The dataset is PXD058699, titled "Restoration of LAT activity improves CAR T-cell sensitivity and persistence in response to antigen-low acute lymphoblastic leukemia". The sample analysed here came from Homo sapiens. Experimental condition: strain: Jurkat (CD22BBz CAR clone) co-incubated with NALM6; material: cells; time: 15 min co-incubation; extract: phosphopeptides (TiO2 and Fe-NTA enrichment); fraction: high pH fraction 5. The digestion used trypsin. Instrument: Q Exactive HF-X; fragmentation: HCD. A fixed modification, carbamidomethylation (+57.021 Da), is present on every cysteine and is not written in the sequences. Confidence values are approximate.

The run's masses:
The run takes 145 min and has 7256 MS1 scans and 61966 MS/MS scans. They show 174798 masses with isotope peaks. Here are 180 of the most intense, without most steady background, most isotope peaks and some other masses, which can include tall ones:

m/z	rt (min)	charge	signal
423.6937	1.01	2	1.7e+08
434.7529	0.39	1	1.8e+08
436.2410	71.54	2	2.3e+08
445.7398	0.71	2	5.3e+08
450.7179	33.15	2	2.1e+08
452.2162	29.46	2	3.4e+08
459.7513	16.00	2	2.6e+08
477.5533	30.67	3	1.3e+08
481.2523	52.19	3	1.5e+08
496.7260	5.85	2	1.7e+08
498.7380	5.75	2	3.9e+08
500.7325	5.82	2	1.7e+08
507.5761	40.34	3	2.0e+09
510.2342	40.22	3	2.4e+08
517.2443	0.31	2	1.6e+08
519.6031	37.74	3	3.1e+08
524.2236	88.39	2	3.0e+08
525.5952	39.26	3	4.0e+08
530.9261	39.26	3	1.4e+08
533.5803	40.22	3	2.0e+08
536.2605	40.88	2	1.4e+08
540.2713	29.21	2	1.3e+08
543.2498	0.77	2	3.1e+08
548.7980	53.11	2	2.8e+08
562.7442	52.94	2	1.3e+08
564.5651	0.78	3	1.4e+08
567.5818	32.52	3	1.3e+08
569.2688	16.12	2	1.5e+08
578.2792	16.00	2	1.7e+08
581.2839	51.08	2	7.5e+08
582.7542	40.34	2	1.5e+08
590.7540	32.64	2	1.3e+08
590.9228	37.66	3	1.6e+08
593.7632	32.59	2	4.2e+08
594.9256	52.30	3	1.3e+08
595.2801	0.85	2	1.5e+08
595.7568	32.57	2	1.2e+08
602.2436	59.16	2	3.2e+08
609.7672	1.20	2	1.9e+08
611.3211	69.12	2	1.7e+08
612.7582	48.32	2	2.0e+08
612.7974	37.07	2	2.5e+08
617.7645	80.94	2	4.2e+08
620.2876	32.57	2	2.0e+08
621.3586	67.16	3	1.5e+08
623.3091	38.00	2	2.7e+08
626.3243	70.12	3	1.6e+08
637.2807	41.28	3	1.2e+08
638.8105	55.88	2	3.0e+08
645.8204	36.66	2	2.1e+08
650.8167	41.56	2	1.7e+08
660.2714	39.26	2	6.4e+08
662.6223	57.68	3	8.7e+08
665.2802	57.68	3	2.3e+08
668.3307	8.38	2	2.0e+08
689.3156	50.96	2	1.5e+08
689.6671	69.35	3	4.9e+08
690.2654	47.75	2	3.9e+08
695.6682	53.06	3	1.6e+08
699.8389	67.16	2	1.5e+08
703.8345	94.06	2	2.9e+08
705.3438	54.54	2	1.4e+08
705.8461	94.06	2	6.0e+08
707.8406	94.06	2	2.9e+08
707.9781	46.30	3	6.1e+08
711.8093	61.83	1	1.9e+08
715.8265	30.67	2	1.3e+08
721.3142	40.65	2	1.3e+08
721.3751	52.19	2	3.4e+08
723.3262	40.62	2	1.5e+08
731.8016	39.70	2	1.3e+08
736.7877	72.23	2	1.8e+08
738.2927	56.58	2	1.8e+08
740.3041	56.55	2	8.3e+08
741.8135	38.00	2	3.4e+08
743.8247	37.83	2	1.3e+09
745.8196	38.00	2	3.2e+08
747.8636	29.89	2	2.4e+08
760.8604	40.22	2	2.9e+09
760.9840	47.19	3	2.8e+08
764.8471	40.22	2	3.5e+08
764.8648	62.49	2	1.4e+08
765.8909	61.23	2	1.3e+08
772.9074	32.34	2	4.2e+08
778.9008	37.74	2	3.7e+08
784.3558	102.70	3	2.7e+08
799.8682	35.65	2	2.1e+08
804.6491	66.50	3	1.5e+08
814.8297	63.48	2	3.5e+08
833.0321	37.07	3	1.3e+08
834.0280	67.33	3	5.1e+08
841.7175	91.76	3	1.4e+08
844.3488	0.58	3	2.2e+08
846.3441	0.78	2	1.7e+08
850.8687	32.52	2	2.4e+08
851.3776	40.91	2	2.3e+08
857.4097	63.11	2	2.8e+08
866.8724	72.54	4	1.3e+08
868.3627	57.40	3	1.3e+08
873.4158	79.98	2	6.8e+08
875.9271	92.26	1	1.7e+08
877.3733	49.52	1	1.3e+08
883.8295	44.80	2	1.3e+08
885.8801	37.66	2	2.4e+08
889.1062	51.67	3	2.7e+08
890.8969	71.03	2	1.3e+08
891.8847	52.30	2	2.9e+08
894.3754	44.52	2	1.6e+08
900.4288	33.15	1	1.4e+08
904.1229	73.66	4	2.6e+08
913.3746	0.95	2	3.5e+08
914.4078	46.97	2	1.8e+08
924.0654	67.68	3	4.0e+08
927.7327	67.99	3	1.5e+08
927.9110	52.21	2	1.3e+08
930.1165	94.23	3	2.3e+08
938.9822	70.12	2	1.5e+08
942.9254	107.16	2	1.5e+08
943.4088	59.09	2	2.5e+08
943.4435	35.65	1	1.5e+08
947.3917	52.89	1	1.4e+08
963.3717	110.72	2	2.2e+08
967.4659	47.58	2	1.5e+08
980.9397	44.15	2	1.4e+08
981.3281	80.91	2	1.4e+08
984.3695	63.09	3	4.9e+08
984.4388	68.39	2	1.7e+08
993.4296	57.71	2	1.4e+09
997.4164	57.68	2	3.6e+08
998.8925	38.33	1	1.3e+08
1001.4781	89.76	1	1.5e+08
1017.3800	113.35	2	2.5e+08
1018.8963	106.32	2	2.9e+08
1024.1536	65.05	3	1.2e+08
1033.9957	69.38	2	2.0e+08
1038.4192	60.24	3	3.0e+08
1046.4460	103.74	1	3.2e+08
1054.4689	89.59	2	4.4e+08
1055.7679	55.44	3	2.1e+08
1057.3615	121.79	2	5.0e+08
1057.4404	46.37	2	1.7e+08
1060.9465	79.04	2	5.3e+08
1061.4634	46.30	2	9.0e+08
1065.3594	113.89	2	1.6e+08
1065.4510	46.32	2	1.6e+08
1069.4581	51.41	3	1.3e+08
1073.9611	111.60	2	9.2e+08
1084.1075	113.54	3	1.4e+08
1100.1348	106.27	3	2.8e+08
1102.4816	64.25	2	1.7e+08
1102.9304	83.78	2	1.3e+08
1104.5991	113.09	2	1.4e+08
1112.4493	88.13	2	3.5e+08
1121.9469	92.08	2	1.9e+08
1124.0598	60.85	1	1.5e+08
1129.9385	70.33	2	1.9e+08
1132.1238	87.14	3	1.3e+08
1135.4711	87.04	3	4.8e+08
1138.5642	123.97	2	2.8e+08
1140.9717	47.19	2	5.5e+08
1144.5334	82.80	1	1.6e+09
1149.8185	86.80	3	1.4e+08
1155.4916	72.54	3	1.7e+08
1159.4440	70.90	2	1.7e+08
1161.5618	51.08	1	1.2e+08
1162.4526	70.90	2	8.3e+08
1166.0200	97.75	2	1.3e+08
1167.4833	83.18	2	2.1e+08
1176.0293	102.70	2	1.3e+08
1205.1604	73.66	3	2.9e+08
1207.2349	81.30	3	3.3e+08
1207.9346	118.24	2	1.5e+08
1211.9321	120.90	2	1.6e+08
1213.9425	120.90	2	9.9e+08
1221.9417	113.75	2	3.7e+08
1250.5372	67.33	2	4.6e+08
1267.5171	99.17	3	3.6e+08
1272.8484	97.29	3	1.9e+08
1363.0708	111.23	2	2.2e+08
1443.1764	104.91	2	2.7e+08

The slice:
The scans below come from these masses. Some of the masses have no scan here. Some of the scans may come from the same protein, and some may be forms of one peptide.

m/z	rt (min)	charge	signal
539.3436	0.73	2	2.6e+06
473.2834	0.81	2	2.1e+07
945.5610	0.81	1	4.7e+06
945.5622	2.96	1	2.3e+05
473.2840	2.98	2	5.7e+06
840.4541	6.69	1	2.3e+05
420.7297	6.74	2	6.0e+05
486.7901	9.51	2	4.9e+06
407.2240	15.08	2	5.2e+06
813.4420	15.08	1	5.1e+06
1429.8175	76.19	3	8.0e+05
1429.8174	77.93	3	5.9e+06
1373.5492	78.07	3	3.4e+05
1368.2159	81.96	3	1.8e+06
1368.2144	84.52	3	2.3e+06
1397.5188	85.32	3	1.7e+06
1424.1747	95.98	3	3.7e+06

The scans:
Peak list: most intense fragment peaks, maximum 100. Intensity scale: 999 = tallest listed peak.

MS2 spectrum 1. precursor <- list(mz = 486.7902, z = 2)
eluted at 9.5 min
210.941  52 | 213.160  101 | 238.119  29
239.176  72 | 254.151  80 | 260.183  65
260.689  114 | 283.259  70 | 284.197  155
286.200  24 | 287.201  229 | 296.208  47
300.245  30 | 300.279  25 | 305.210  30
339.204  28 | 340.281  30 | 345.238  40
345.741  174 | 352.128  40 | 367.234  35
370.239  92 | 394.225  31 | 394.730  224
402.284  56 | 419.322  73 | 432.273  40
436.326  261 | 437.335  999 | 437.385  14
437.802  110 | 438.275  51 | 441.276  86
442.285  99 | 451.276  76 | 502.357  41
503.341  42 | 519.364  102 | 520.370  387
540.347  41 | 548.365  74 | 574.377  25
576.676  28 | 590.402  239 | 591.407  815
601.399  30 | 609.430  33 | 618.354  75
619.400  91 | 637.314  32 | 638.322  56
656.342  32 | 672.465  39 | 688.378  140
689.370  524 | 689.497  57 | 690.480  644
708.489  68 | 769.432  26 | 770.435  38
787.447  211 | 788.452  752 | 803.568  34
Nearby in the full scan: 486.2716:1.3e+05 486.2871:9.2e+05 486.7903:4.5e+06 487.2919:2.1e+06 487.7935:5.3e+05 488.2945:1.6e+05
Peptide matches:
#1 ALVAT(ph)PGK(+4)K(+4) (99%)
Annotated peaks: y4 437.34 | y6-H3PO4 591.41 | y7 788.45 | y7-H3PO4 690.48 | y5-H3PO4 520.37 | int PGK(+4) 287.20 | y7++ 394.73 | y7-H3PO4++ 345.74 | b3 284.20 | y5-H3PO4++ 260.69 | precursor-H3PO4++ 437.80 | int LV 213.16 | y8++ 451.28 | y5 618.35 | y4-H2O 419.32 | y2 283.26 | y8-H3PO4++ 402.28 | b5-H3PO4 438.28 | y6-H3PO4++ 296.21 | int VAT(ph) 352.13 | y7-H2O 770.44 | y8-H3PO4 803.57 | y3 340.28

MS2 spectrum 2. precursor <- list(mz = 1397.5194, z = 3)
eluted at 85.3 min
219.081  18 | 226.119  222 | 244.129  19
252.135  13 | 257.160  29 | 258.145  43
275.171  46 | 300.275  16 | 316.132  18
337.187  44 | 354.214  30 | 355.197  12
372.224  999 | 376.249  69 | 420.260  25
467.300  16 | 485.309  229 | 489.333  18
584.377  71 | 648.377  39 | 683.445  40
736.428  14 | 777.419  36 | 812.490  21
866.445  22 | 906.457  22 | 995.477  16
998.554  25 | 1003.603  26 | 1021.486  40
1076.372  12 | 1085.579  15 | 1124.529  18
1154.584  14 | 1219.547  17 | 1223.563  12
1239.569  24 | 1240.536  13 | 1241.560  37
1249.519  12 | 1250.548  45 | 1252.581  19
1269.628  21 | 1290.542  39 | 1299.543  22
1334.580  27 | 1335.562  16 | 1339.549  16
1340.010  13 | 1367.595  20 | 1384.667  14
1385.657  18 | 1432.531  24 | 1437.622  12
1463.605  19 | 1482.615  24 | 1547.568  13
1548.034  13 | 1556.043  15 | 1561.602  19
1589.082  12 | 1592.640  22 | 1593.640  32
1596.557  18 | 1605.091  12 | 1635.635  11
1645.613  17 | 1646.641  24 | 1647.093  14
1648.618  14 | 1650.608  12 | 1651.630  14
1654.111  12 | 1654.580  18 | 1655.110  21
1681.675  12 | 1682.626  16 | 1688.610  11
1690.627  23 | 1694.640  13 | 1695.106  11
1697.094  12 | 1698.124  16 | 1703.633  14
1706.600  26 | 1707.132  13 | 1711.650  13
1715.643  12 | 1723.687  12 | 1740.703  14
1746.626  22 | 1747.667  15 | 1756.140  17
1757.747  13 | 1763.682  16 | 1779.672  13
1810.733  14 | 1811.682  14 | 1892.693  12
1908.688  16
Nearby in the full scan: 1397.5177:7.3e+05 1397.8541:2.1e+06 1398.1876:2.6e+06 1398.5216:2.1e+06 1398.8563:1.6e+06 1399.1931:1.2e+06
Peptide matches:
#1 M(ox)APPPKEVEEDS(ph)EDEEMS(ph)EDEEDDS(ph)SGEEVVIPQK (85%)
#2 M(ox)APPPKEVEEDS(ph)EDEEMS(ph)EDEEDDSS(ph)GEEVVIPQK (10%)
The doubt is over which residue is modified.
Annotated peaks for the leading candidate: y3 372.22 | y4 485.31 | int PQ 226.12 | y5 584.38 | y2 275.17 | y2-NH3 258.15 | y6 683.45 | y14-H2O 1593.64 | y3-H2O 354.21 | y2-H2O 257.16 | y9 998.55 | int PPPK 420.26 | b11 1239.57 | y13 1482.62 | b8 866.45 | y7 812.49 | y12-H3PO4 1269.63 | y12 1367.60 | y11 1252.58 | b10 1124.53 | b3 316.13 | b2 219.08 | b16 1908.69 | y4-H2O 467.30 | b9 995.48 | y10 1085.58 | y15 1740.70 | y11-H3PO4 1154.58 | y13-H3PO4 1384.67 | b16-H3PO4 1810.73 | b15 1779.67 | y16-H3PO4 1757.75 | b26-H3PO4++ 1548.03 | b3-CH4SO 252.14 | y15-NH3 1723.69 | b13-H3PO4 1437.62 | b15-H3PO4 1681.68 | y3-NH3 355.20 | b14 1650.61

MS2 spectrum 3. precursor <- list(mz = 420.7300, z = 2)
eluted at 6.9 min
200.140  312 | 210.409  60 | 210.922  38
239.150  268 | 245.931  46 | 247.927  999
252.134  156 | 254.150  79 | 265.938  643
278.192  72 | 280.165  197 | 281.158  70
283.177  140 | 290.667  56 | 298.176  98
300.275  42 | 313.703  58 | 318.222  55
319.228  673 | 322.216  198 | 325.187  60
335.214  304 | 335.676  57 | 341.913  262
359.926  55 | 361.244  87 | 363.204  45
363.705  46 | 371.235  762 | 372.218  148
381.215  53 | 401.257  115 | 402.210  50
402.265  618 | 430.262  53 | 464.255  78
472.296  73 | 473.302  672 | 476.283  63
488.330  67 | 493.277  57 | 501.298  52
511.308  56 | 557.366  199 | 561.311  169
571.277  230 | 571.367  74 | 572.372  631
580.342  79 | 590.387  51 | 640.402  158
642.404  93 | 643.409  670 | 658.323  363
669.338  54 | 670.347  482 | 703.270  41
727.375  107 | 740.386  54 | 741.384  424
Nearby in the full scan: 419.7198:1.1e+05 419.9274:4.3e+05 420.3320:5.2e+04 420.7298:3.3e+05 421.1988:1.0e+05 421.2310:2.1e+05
Peptide matches:
#1 VAVAT(ph)PAK(+4) (99%)
Annotated peaks: y3 319.23 | y5-H3PO4 473.30 | y7-H3PO4 643.41 | y6-H3PO4 572.37 | y4-H3PO4 402.27 | y6 670.35 | y7 741.38 | y5 571.28 | y6++ 335.68

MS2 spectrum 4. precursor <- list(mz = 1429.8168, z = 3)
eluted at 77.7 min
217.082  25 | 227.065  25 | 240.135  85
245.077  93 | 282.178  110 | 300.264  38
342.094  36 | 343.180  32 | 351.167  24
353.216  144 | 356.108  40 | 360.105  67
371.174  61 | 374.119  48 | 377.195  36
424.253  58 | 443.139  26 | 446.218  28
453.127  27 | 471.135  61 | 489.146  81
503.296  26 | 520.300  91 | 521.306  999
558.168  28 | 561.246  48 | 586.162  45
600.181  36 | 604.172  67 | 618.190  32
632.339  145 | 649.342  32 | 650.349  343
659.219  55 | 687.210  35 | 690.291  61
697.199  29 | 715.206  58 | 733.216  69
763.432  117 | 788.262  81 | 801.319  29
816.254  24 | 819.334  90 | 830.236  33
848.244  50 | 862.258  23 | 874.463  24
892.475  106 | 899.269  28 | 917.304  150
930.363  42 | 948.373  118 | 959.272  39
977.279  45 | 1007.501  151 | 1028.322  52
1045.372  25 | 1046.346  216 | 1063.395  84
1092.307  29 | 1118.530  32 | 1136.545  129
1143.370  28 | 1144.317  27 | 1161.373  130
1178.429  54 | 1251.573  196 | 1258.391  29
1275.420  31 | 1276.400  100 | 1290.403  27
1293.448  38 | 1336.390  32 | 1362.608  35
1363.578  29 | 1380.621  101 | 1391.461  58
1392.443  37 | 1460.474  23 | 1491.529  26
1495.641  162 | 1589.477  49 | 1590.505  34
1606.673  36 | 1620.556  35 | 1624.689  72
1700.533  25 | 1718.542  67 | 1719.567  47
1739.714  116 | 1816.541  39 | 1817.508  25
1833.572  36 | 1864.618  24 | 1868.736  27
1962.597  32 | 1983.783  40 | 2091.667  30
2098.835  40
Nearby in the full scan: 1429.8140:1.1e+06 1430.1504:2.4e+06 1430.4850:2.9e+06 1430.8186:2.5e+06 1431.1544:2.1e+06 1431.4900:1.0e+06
Peptide matches:
#1 K(+4)EDS(ph)DEEEDDDS(ph)EEDEEDDEDEDEDEDEIEPAAMK(+4) (99%)
Annotated peaks: y5 521.31 | y6 650.35 | b8 1046.35 | y11 1251.57 | y13 1495.64 | y9 1007.50 | b7 917.30 | y6-H2O 632.34 | y3 353.22 | b9 1161.37 | y10 1136.55 | b8-H3PO4 948.37 | y7 763.43 | y15 1739.71 | y2 282.18 | y8 892.48 | y12 1380.62 | b10 1276.40 | int ED 245.08 | b7-H3PO4 819.33 | int PAA 240.14 | b9-H3PO4 1063.40 | int EEDD 489.15 | b6 788.26 | y14 1624.69 | b14-H3PO4 1718.54 | int EDD 360.11 | b6-H3PO4 690.29 | int PAAM 371.17 | y4 424.25 | b5 659.22 | b10-H3PO4 1178.43 | b13-H3PO4 1589.48 | b5-H3PO4 561.25 | int DEE 374.12 | int DEE-H2O 356.11 | y17 1983.78 | y18 2098.84 | b11-H3PO4 1293.45 | int EDD-H2O 342.09 | b15-H3PO4 1833.57 | y14-H2O 1606.67 | b3 377.20 | y12-H2O 1362.61 | b11-H2O++ 687.21 | y10-H2O 1118.53 | b16-H3PO4 1962.60 | b17-H3PO4 2091.67 | b10-H2O 1258.39 | y12-NH3 1363.58 | b9-H2O 1143.37 | b4-H3PO4 446.22 | y16 1868.74 | b18-NH3++ 1144.32 | int ED-CO 217.08 | int ED-H2O 227.07 | y8-H2O 874.46

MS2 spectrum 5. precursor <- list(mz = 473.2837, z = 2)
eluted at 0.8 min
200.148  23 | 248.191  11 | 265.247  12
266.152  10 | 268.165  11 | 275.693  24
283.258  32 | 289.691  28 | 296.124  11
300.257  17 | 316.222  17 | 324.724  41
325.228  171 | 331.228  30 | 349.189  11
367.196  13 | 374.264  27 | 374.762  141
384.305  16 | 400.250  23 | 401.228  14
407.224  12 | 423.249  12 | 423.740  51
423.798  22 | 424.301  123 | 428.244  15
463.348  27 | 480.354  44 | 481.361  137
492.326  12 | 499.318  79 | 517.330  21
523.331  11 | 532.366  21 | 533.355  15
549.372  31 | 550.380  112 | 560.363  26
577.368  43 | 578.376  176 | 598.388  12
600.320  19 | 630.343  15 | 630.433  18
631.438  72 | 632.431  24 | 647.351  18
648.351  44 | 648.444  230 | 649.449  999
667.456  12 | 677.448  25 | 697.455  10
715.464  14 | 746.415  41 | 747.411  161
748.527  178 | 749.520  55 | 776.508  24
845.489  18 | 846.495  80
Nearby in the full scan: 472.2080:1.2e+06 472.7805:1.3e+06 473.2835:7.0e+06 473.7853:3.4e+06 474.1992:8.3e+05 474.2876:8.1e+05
Peptide matches:
#1 VVVS(ph)PTK(+4)K(+4) (99%)
Annotated peaks: y6-H3PO4 649.45 | y7-H3PO4 748.53 | y6-H3PO4++ 325.23 | y6 747.41 | y7-H3PO4++ 374.76 | y4 481.36 | precursor-H3PO4++ 424.30 | y5-H3PO4 550.38 | y7 846.50 | y5 648.35 | y2 283.26 | int PTK(+4) 331.23 | y4-H2O 463.35 | y5-H3PO4++ 275.69 | y3 384.31 | y5-H2O 630.34 | y2-H2O 265.25 | b7-H3PO4 697.46

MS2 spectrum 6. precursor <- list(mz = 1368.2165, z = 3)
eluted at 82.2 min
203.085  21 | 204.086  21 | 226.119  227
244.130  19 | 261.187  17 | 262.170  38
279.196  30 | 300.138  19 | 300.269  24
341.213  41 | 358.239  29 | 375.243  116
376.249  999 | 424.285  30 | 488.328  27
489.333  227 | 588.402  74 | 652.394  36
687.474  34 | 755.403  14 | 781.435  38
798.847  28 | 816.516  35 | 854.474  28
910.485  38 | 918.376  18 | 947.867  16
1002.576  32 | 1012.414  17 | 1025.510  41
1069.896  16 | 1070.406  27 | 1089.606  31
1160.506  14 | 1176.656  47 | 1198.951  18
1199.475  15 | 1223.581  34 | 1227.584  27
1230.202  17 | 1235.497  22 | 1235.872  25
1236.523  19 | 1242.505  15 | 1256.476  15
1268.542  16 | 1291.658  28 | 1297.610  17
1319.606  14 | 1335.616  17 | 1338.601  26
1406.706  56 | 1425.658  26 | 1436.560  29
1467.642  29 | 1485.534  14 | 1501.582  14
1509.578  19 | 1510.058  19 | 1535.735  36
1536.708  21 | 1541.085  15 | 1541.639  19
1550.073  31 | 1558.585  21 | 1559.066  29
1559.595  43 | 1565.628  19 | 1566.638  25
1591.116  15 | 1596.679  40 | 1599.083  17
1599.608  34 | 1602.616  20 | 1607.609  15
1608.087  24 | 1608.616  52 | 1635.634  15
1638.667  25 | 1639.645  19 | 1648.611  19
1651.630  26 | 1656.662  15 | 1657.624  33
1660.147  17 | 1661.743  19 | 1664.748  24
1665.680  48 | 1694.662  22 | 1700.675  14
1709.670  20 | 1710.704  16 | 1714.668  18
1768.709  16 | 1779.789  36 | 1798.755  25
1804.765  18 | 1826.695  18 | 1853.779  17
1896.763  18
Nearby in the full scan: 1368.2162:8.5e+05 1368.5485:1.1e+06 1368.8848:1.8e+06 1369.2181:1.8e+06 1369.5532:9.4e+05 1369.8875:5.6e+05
Peptide matches:
#1 MAPPPK(+4)EVEEDS(ph)EDEEMS(ph)EDEEDDSSGEEVVIPQK(+4) (99%)
Annotated peaks: y3 376.25 | y4 489.33 | int PQ 226.12 | y5 588.40 | y13 1406.71 | y11 1176.66 | y2-NH3 262.17 | y14 1535.74 | int PPPK(+4)EV 652.39 | y16 1779.79 | y7 816.52 | y6 687.47 | y9 1002.58 | y10 1089.61 | int PPPK(+4) 424.29 | y2 279.20 | y3-H2O 358.24 | y12 1291.66 | b8 854.47 | b11 1227.58 | b13-H3PO4 1425.66 | b14 1638.67 | b16-H3PO4 1798.76 | b2 203.09 | b3 300.14 | b16 1896.76 | y2-H2O 261.19 | b7 755.40

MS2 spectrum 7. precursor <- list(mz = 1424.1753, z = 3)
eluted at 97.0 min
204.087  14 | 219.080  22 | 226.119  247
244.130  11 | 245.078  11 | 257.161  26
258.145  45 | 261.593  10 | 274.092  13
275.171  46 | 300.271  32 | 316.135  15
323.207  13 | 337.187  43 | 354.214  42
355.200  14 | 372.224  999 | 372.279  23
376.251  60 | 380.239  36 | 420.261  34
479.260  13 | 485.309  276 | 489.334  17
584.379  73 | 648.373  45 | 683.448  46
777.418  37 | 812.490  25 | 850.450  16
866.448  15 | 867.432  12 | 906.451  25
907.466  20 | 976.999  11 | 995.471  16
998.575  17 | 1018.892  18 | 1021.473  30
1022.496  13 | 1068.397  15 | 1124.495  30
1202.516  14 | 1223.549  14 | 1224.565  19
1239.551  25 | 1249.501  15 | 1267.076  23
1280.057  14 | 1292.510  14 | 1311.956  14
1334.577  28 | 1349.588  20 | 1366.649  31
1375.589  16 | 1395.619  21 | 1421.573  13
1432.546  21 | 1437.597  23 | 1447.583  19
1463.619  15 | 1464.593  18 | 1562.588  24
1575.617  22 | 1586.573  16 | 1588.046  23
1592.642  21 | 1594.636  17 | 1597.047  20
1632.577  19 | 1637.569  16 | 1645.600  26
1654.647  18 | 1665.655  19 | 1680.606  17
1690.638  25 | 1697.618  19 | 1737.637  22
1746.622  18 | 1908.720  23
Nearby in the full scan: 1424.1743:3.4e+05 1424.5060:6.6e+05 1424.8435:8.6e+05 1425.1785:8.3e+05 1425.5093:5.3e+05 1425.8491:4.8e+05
Relative to scan 2, this peptide measures about 79.97 Da heavier. The peaks in common include scan 2's b11, b16, y2, y3, y4, y5, y6 and y7. Shifted by that mass: scan 2's y12 to 1447.58, y13 to 1562.59.
Peptide matches:
#1 M(ox)APPPKEVEEDS(ph)EDEEMS(ph)EDEEDDS(ph)S(ph)GEEVVIPQK (80%)
Annotated peaks: y3 372.22 | y4 485.31 | int PQ 226.12 | y5 584.38 | y6 683.45 | y2 275.17 | y2-NH3 258.15 | int PPPKEV 648.37 | y3-H2O 354.21 | int PPPK 420.26 | y2-H2O 257.16 | y7 812.49 | b11 1239.55 | y13 1562.59 | b13-H3PO4 1437.60 | b16 1908.72 | b2 219.08 | y12-H3PO4 1349.59 | y12 1447.58 | b9 995.47 | b3 316.14 | b8 866.45 | y3-NH3 355.20 | int PPK 323.21 | int ED 245.08

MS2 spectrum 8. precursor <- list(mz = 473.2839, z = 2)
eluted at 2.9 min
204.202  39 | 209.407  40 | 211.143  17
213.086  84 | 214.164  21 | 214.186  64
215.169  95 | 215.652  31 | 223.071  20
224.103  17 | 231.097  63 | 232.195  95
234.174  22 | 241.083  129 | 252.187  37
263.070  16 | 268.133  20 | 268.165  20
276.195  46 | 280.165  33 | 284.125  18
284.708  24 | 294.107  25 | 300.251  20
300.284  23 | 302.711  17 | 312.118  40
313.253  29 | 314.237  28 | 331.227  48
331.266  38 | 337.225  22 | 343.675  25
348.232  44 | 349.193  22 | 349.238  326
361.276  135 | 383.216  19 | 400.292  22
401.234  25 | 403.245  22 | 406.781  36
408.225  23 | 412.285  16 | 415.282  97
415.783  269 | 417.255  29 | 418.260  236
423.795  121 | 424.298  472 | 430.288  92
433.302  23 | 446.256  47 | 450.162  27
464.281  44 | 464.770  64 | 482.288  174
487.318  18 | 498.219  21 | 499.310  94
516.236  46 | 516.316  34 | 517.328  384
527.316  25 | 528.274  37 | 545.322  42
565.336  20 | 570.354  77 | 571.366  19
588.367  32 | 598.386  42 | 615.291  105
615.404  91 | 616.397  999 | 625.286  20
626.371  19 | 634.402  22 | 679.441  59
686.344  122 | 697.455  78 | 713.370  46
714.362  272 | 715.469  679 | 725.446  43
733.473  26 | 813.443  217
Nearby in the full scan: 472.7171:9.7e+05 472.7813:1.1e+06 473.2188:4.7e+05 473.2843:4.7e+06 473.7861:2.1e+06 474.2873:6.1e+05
Peptide matches:
#1 K(+4)VVVS(ph)PTK(+4) (99%)
Annotated peaks: y6-H3PO4 616.40 | y7-H3PO4 715.47 | precursor-H3PO4++ 424.30 | y5-H3PO4 517.33 | y3 349.24 | y6 714.36 | y4-H3PO4 418.26 | y7 813.44 | b2 232.20 | b2-NH3 215.17 | b7-H3PO4 697.46 | b2-H2O 214.19 | precursor-NH3++ 464.77 | y3-H2O 331.23 | y4 516.24 | precursor-H2O++ 464.28 | a2 204.20 | b3 331.27 | y2 252.19 | b3-H2O 313.25 | b3-NH3 314.24 | y2-H2O 234.17 | y4-H2O 498.22

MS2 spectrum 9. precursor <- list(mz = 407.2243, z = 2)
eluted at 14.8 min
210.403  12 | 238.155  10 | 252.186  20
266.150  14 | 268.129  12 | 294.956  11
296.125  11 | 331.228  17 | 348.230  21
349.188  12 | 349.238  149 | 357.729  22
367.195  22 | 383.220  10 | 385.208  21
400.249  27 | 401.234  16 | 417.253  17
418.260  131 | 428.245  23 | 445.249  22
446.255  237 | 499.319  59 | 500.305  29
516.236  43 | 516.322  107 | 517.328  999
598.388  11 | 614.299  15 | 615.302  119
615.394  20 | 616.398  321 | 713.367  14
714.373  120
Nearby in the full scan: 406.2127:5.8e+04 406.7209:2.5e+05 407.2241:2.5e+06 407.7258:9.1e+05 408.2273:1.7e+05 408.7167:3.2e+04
Compared with scan 5, the neutral mass is about 132.12 Da lighter. Shifted by that mass: scan 5's y3 to 252.19 (y2 here), y4 to 349.24 (y3 here), y5 to 516.24 (y4 here), y6 to 615.30 (y5 here), y7 to 714.37 (y6 here).
Peptide matches:
#1 VVVS(ph)PTK(+4) (99%)
Annotated peaks: y5-H3PO4 517.33 | y6-H3PO4 616.40 | y3 349.24 | y4-H3PO4 418.26 | y6 714.37 | y5 615.30 | y4 516.24 | y2 252.19 | y3-H2O 331.23

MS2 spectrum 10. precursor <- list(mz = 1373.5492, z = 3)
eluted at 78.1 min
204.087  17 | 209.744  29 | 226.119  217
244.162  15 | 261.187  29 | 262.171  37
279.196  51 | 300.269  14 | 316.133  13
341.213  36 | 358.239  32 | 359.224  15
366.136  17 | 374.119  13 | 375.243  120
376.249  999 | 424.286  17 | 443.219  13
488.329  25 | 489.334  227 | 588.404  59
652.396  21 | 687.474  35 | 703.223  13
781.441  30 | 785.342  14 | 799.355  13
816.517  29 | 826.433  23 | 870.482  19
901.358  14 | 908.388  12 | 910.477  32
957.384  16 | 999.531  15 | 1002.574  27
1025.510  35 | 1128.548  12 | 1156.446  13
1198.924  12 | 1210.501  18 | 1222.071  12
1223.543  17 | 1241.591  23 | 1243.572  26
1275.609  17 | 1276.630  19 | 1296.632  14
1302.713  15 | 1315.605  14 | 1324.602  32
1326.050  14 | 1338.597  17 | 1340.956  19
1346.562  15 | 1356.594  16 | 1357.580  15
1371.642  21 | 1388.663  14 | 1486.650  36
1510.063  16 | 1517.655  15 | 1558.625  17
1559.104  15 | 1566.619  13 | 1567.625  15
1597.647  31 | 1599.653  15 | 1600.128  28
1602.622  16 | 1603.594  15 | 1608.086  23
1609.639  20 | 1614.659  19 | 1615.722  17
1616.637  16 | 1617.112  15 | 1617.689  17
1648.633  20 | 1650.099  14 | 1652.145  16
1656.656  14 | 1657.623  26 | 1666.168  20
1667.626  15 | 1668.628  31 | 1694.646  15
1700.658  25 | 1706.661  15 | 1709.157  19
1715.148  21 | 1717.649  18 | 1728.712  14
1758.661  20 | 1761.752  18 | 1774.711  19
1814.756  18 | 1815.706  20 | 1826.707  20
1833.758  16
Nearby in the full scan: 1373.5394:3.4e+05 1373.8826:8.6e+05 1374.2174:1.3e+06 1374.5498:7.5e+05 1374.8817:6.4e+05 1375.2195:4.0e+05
Peptide matches:
#1 M(ox)APPPK(+4)EVEEDS(ph)EDEEMSEDEEDDS(ph)SGEEVVIPQK(+4) (30%)
#2 M(ox)APPPK(+4)EVEEDS(ph)EDEEMSEDEEDDSS(ph)GEEVVIPQK(+4) (30%)
#3 M(ox)APPPK(+4)EVEEDSEDEEMS(ph)EDEEDDS(ph)SGEEVVIPQK(+4) (15%)
#4 M(ox)APPPK(+4)EVEEDSEDEEMS(ph)EDEEDDSS(ph)GEEVVIPQK(+4) (10%)
The doubt is over which residue is modified.
Annotated peaks for the leading candidate: y3 376.25 | y4 489.33 | int PQ 226.12 | y5 588.40 | y2 279.20 | y2-NH3 262.17 | y13 1486.65 | y6 687.47 | y3-H2O 358.24 | y2-H2O 261.19 | y7 816.52 | y9 1002.57 | b11 1243.57 | int PPPK(+4)EV 652.40 | y12 1371.64 | b8 870.48 | b16-H3PO4 1814.76 | int PPPK(+4) 424.29 | y14 1615.72 | b26-H3PO4++ 1510.06 | y3-NH3 359.22 | b9 999.53 | y13-H3PO4 1388.66 | b3 316.13 | int EED 374.12 | y14-H2O++ 799.36 | b10 1128.55

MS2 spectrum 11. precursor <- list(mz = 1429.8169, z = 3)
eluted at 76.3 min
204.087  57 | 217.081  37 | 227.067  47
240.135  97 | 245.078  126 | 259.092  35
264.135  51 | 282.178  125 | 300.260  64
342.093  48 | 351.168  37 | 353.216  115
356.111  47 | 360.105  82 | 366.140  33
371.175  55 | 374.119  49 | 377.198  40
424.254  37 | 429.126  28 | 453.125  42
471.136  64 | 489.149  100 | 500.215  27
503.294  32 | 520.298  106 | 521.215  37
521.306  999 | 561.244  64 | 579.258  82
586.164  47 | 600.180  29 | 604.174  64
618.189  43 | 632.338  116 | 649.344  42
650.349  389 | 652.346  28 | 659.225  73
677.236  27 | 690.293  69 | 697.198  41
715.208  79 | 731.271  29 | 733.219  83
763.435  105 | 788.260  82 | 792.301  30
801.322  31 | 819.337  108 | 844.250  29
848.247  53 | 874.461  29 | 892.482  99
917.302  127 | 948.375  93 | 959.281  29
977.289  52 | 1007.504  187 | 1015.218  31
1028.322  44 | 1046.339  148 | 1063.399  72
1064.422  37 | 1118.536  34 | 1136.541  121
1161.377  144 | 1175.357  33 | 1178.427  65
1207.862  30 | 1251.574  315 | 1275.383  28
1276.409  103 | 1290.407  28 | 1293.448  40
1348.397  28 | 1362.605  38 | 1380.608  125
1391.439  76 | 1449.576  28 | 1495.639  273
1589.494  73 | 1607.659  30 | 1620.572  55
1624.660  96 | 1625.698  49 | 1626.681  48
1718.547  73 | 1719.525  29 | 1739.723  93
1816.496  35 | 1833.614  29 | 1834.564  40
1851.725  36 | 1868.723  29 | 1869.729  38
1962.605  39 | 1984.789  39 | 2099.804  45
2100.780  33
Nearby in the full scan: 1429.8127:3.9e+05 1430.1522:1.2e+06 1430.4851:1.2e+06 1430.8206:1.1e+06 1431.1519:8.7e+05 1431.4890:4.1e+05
Same precursor as scan 4. Shared peaks include that scan's y9, y10, y11, y12, y13, y14, y15 and y16.
Peptide matches:
#1 K(+4)EDS(ph)DEEEDDDS(ph)EEDEEDDEDEDEDEDEIEPAAMK(+4) (99%)
Annotated peaks: y5 521.31 | y6 650.35 | y11 1251.57 | y13 1495.64 | y9 1007.50 | b8 1046.34 | b9 1161.38 | b7 917.30 | int ED 245.08 | y2 282.18 | y12 1380.61 | y10 1136.54 | y6-H2O 632.34 | y3 353.22 | b7-H3PO4 819.34 | y7 763.44 | b10 1276.41 | int EEDD 489.15 | y8 892.48 | int PAA 240.14 | y14 1624.66 | y15 1739.72 | b8-H3PO4 948.38 | int EDD 360.11 | b6 788.26 | b11 1391.44 | b5 659.23 | b14-H3PO4 1718.55 | b13-H3PO4 1589.49 | b9-H3PO4 1063.40 | b6-H3PO4 690.29 | b10-H3PO4 1178.43 | b5-H3PO4 561.24 | int PAAM 371.18 | int DEE 374.12 | int EDD-H2O 342.09 | int DEE-H2O 356.11 | int ED-H2O 227.07 | b8-H2O 1028.32 | b11-H3PO4 1293.45 | b3 377.20 | b16-H3PO4 1962.61 | y12-H2O 1362.61 | y16 isotope 1869.73 | y4 424.25 | int ED-CO 217.08 | y16-NH3 1851.73 | int EE 259.09 | b14 1816.50 | y10-H2O 1118.54 | y14-NH3 1607.66 | b13++ 844.25 | y8-H2O 874.46 | y16 1868.72

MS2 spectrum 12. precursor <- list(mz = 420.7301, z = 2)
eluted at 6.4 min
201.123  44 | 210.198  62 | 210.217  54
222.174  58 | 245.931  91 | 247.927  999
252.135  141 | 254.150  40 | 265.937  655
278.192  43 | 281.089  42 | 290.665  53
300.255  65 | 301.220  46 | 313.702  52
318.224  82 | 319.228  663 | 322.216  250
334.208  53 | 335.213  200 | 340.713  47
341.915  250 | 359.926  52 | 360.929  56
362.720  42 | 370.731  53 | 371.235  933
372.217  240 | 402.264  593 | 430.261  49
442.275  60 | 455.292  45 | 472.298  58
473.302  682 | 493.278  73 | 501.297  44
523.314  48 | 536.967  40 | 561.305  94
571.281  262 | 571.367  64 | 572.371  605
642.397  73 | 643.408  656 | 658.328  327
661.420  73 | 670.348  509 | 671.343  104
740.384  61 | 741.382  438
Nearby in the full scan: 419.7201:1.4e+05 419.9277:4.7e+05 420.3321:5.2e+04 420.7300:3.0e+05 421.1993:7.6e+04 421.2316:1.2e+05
The same precursor as scan 3 and at about the same time. The peaks in common include that scan's y3, y5, y6 and y7.
Peptide matches:
#1 VAVAT(ph)PAK(+4) (99%)
Annotated peaks: y5-H3PO4 473.30 | y3 319.23 | y7-H3PO4 643.41 | y6-H3PO4 572.37 | y4-H3PO4 402.26 | y6 670.35 | y7 741.38 | y5 571.28 | y2 222.17 | y3-H2O 301.22

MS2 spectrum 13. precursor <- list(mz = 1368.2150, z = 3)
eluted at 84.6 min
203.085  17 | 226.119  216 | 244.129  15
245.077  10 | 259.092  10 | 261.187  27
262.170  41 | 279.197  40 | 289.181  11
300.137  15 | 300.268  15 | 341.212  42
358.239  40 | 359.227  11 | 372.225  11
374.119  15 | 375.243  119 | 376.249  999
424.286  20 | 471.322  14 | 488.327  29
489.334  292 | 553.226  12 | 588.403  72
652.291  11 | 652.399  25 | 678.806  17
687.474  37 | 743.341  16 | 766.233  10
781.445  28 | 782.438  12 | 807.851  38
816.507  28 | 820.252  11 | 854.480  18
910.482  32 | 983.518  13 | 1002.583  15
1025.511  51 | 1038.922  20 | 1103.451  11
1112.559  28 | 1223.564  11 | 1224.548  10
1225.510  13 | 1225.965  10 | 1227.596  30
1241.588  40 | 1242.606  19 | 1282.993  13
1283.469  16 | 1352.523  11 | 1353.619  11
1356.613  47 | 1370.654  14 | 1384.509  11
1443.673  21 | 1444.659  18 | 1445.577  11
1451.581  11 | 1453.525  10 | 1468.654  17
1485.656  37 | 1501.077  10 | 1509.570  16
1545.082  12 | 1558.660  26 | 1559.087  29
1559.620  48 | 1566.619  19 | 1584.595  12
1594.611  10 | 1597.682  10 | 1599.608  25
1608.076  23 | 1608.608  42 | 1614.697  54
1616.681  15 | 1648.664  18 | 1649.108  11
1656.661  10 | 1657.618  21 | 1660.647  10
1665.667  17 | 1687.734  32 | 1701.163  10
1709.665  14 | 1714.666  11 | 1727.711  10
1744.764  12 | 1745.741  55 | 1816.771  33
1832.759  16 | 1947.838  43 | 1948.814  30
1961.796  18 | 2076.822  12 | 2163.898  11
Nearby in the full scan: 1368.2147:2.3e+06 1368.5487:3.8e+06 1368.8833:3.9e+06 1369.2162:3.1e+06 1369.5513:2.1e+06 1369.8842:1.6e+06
Same precursor as scan 6, but 2 min later. A modification may sit on another residue here, which would move the fragments between the two sites. Shared peaks include that scan's b11, y2, y3, y4, y5, y6, y7 and y9.
Peptide matches:
#1 MAPPPK(+4)EVEEDSEDEEMSEDEEDDS(ph)S(ph)GEEVVIPQK(+4) (98%)
Annotated peaks: y3 376.25 | y4 489.33 | int PQ 226.12 | y5 588.40 | b17 1947.84 | y2-NH3 262.17 | y2 279.20 | y3-H2O 358.24 | y6 687.47 | b16 1816.77 | b15 1687.73 | b11 1227.60 | b10 1112.56 | y7 816.51 | y2-H2O 261.19 | b14 1558.66 | int PPPK(+4)EV 652.40 | b13 1443.67 | int PPPK(+4) 424.29 | y13 1566.62 | b8 854.48 | y13-H3PO4 1468.65 | b2 203.09 | b3 300.14 | y9 1002.58 | int EED 374.12 | y4-H2O 471.32 | b9 983.52 | b19 2163.90 | y12 1451.58 | y12-H3PO4 1353.62 | y3-NH3 359.23 | y14-H3PO4 1597.68 | int ED 245.08 | int EE 259.09

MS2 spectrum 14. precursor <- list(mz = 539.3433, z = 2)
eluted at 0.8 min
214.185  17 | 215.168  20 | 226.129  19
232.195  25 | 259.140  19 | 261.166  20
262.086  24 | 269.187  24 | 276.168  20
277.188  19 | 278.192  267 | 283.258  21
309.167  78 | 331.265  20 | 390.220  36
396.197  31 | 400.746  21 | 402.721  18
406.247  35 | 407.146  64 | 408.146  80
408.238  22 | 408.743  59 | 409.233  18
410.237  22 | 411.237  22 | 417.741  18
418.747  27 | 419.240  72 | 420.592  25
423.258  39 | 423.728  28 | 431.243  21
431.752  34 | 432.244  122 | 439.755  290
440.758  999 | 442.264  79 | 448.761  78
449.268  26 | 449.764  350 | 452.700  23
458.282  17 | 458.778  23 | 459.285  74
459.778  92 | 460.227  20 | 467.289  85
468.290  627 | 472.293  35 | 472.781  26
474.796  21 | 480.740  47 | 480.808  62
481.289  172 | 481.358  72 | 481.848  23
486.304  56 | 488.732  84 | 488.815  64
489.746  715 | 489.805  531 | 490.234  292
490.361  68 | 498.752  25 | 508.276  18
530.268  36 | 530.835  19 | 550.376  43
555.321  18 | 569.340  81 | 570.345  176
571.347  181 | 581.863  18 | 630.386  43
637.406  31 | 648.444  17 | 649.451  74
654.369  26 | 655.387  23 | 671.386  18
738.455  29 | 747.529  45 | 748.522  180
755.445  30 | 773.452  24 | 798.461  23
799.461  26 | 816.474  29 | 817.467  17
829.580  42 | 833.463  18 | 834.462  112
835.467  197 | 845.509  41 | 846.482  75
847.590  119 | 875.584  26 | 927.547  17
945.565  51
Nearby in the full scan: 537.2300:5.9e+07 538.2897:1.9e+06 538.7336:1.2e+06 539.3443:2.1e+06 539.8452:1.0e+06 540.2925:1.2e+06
Against scan 8, the neutral mass is about 132.12 Da heavier. The peaks in common include that scan's b2 and b3. Shifted by that mass: that scan's y3 to 481.36 (y4 here), y6 to 846.48 (y7 here), y7 to 945.57 (y8 here).
Peptide matches:
#1 K(+4)VVVS(ph)PTK(+4)K(+4) (80%)
Annotated peaks: y7-H3PO4 748.52 | y8-H3PO4 847.59 | y7 846.48 | y6-H3PO4 649.45 | y4 481.36 | precursor-H3PO4++ 490.36 | y8 945.57 | y5-H3PO4 550.38 | b8-H3PO4 829.58 | b2 232.20 | y2 283.26 | b3 331.27 | b2-NH3 215.17 | precursor-NH3++ 530.84 | b2-H2O 214.19 | b8 927.55

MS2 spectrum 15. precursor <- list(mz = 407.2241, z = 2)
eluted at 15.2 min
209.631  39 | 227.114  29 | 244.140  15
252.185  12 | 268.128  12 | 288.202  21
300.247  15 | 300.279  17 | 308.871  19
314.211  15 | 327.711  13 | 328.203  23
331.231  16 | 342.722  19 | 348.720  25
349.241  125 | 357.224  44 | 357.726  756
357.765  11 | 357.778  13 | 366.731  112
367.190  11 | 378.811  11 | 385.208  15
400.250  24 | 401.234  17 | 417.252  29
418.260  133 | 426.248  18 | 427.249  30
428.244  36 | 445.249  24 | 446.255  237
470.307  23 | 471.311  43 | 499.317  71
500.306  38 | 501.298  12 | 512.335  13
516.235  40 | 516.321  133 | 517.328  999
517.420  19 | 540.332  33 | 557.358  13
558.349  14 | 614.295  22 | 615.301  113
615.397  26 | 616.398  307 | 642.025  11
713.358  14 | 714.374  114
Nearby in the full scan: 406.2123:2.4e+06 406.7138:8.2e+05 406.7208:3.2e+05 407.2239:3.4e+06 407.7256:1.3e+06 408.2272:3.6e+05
Same precursor as scan 9 and at about the same time. Recurring here: scan 9's y2, y3, y4, y5 and y6.
Peptide matches:
#1 VVVS(ph)PTK(+4) (99%)
Annotated peaks: y5-H3PO4 517.33 | y6-H3PO4 616.40 | y4-H3PO4 418.26 | y3 349.24 | y6 714.37 | y5 615.30 | y4 516.24 | y4-H3PO4++ 209.63 | y3-H2O 331.23 | y2 252.19

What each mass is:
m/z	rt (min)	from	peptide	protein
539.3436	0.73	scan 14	K(+4)VVVS(ph)PTK(+4)K(+4) (uncertain)	NCL, if the peptide is right
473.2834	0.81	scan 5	VVVS(ph)PTK(+4)K(+4)	NCL
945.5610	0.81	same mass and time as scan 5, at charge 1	VVVS(ph)PTK(+4)K(+4)	NCL
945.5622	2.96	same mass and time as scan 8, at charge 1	K(+4)VVVS(ph)PTK(+4)	NCL
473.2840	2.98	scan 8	K(+4)VVVS(ph)PTK(+4)	NCL
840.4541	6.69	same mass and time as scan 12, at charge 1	VAVAT(ph)PAK(+4)	NCL
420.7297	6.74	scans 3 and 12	VAVAT(ph)PAK(+4)	NCL
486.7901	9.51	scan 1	ALVAT(ph)PGK(+4)K(+4)	NCL
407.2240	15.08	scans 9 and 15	VVVS(ph)PTK(+4)	NCL
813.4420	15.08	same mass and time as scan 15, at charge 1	VVVS(ph)PTK(+4)	NCL
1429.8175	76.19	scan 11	K(+4)EDS(ph)DEEEDDDS(ph)EEDEEDDEDEDEDEDEIEPAAMK(+4)	NCL
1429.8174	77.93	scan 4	K(+4)EDS(ph)DEEEDDDS(ph)EEDEEDDEDEDEDEDEIEPAAMK(+4)	NCL
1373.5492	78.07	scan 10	M(ox)APPPK(+4)EVEEDS(ph)EDEEMSEDEEDDS(ph)SGEEVVIPQK(+4) (site uncertain)	NCL
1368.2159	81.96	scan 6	MAPPPK(+4)EVEEDS(ph)EDEEMS(ph)EDEEDDSSGEEVVIPQK(+4)	NCL
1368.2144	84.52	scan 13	MAPPPK(+4)EVEEDSEDEEMSEDEEDDS(ph)S(ph)GEEVVIPQK(+4)	NCL
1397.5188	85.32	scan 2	M(ox)APPPKEVEEDS(ph)EDEEMS(ph)EDEEDDS(ph)SGEEVVIPQK (site uncertain)	NCL
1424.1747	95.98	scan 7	M(ox)APPPKEVEEDS(ph)EDEEMS(ph)EDEEDDS(ph)S(ph)GEEVVIPQK (uncertain)	NCL, if the peptide is right

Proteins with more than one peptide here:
- Scans 1, 2, 3, 4, 5, 6, 8, 9, 10, 11, 12, 13 and 15: 7 peptides of Nucleolin (NCL, P19338). These scans cover residues 17-51, 63-79, 117-125 and 142-176 of its 710 residues. Scans 7 and 14 may belong here too.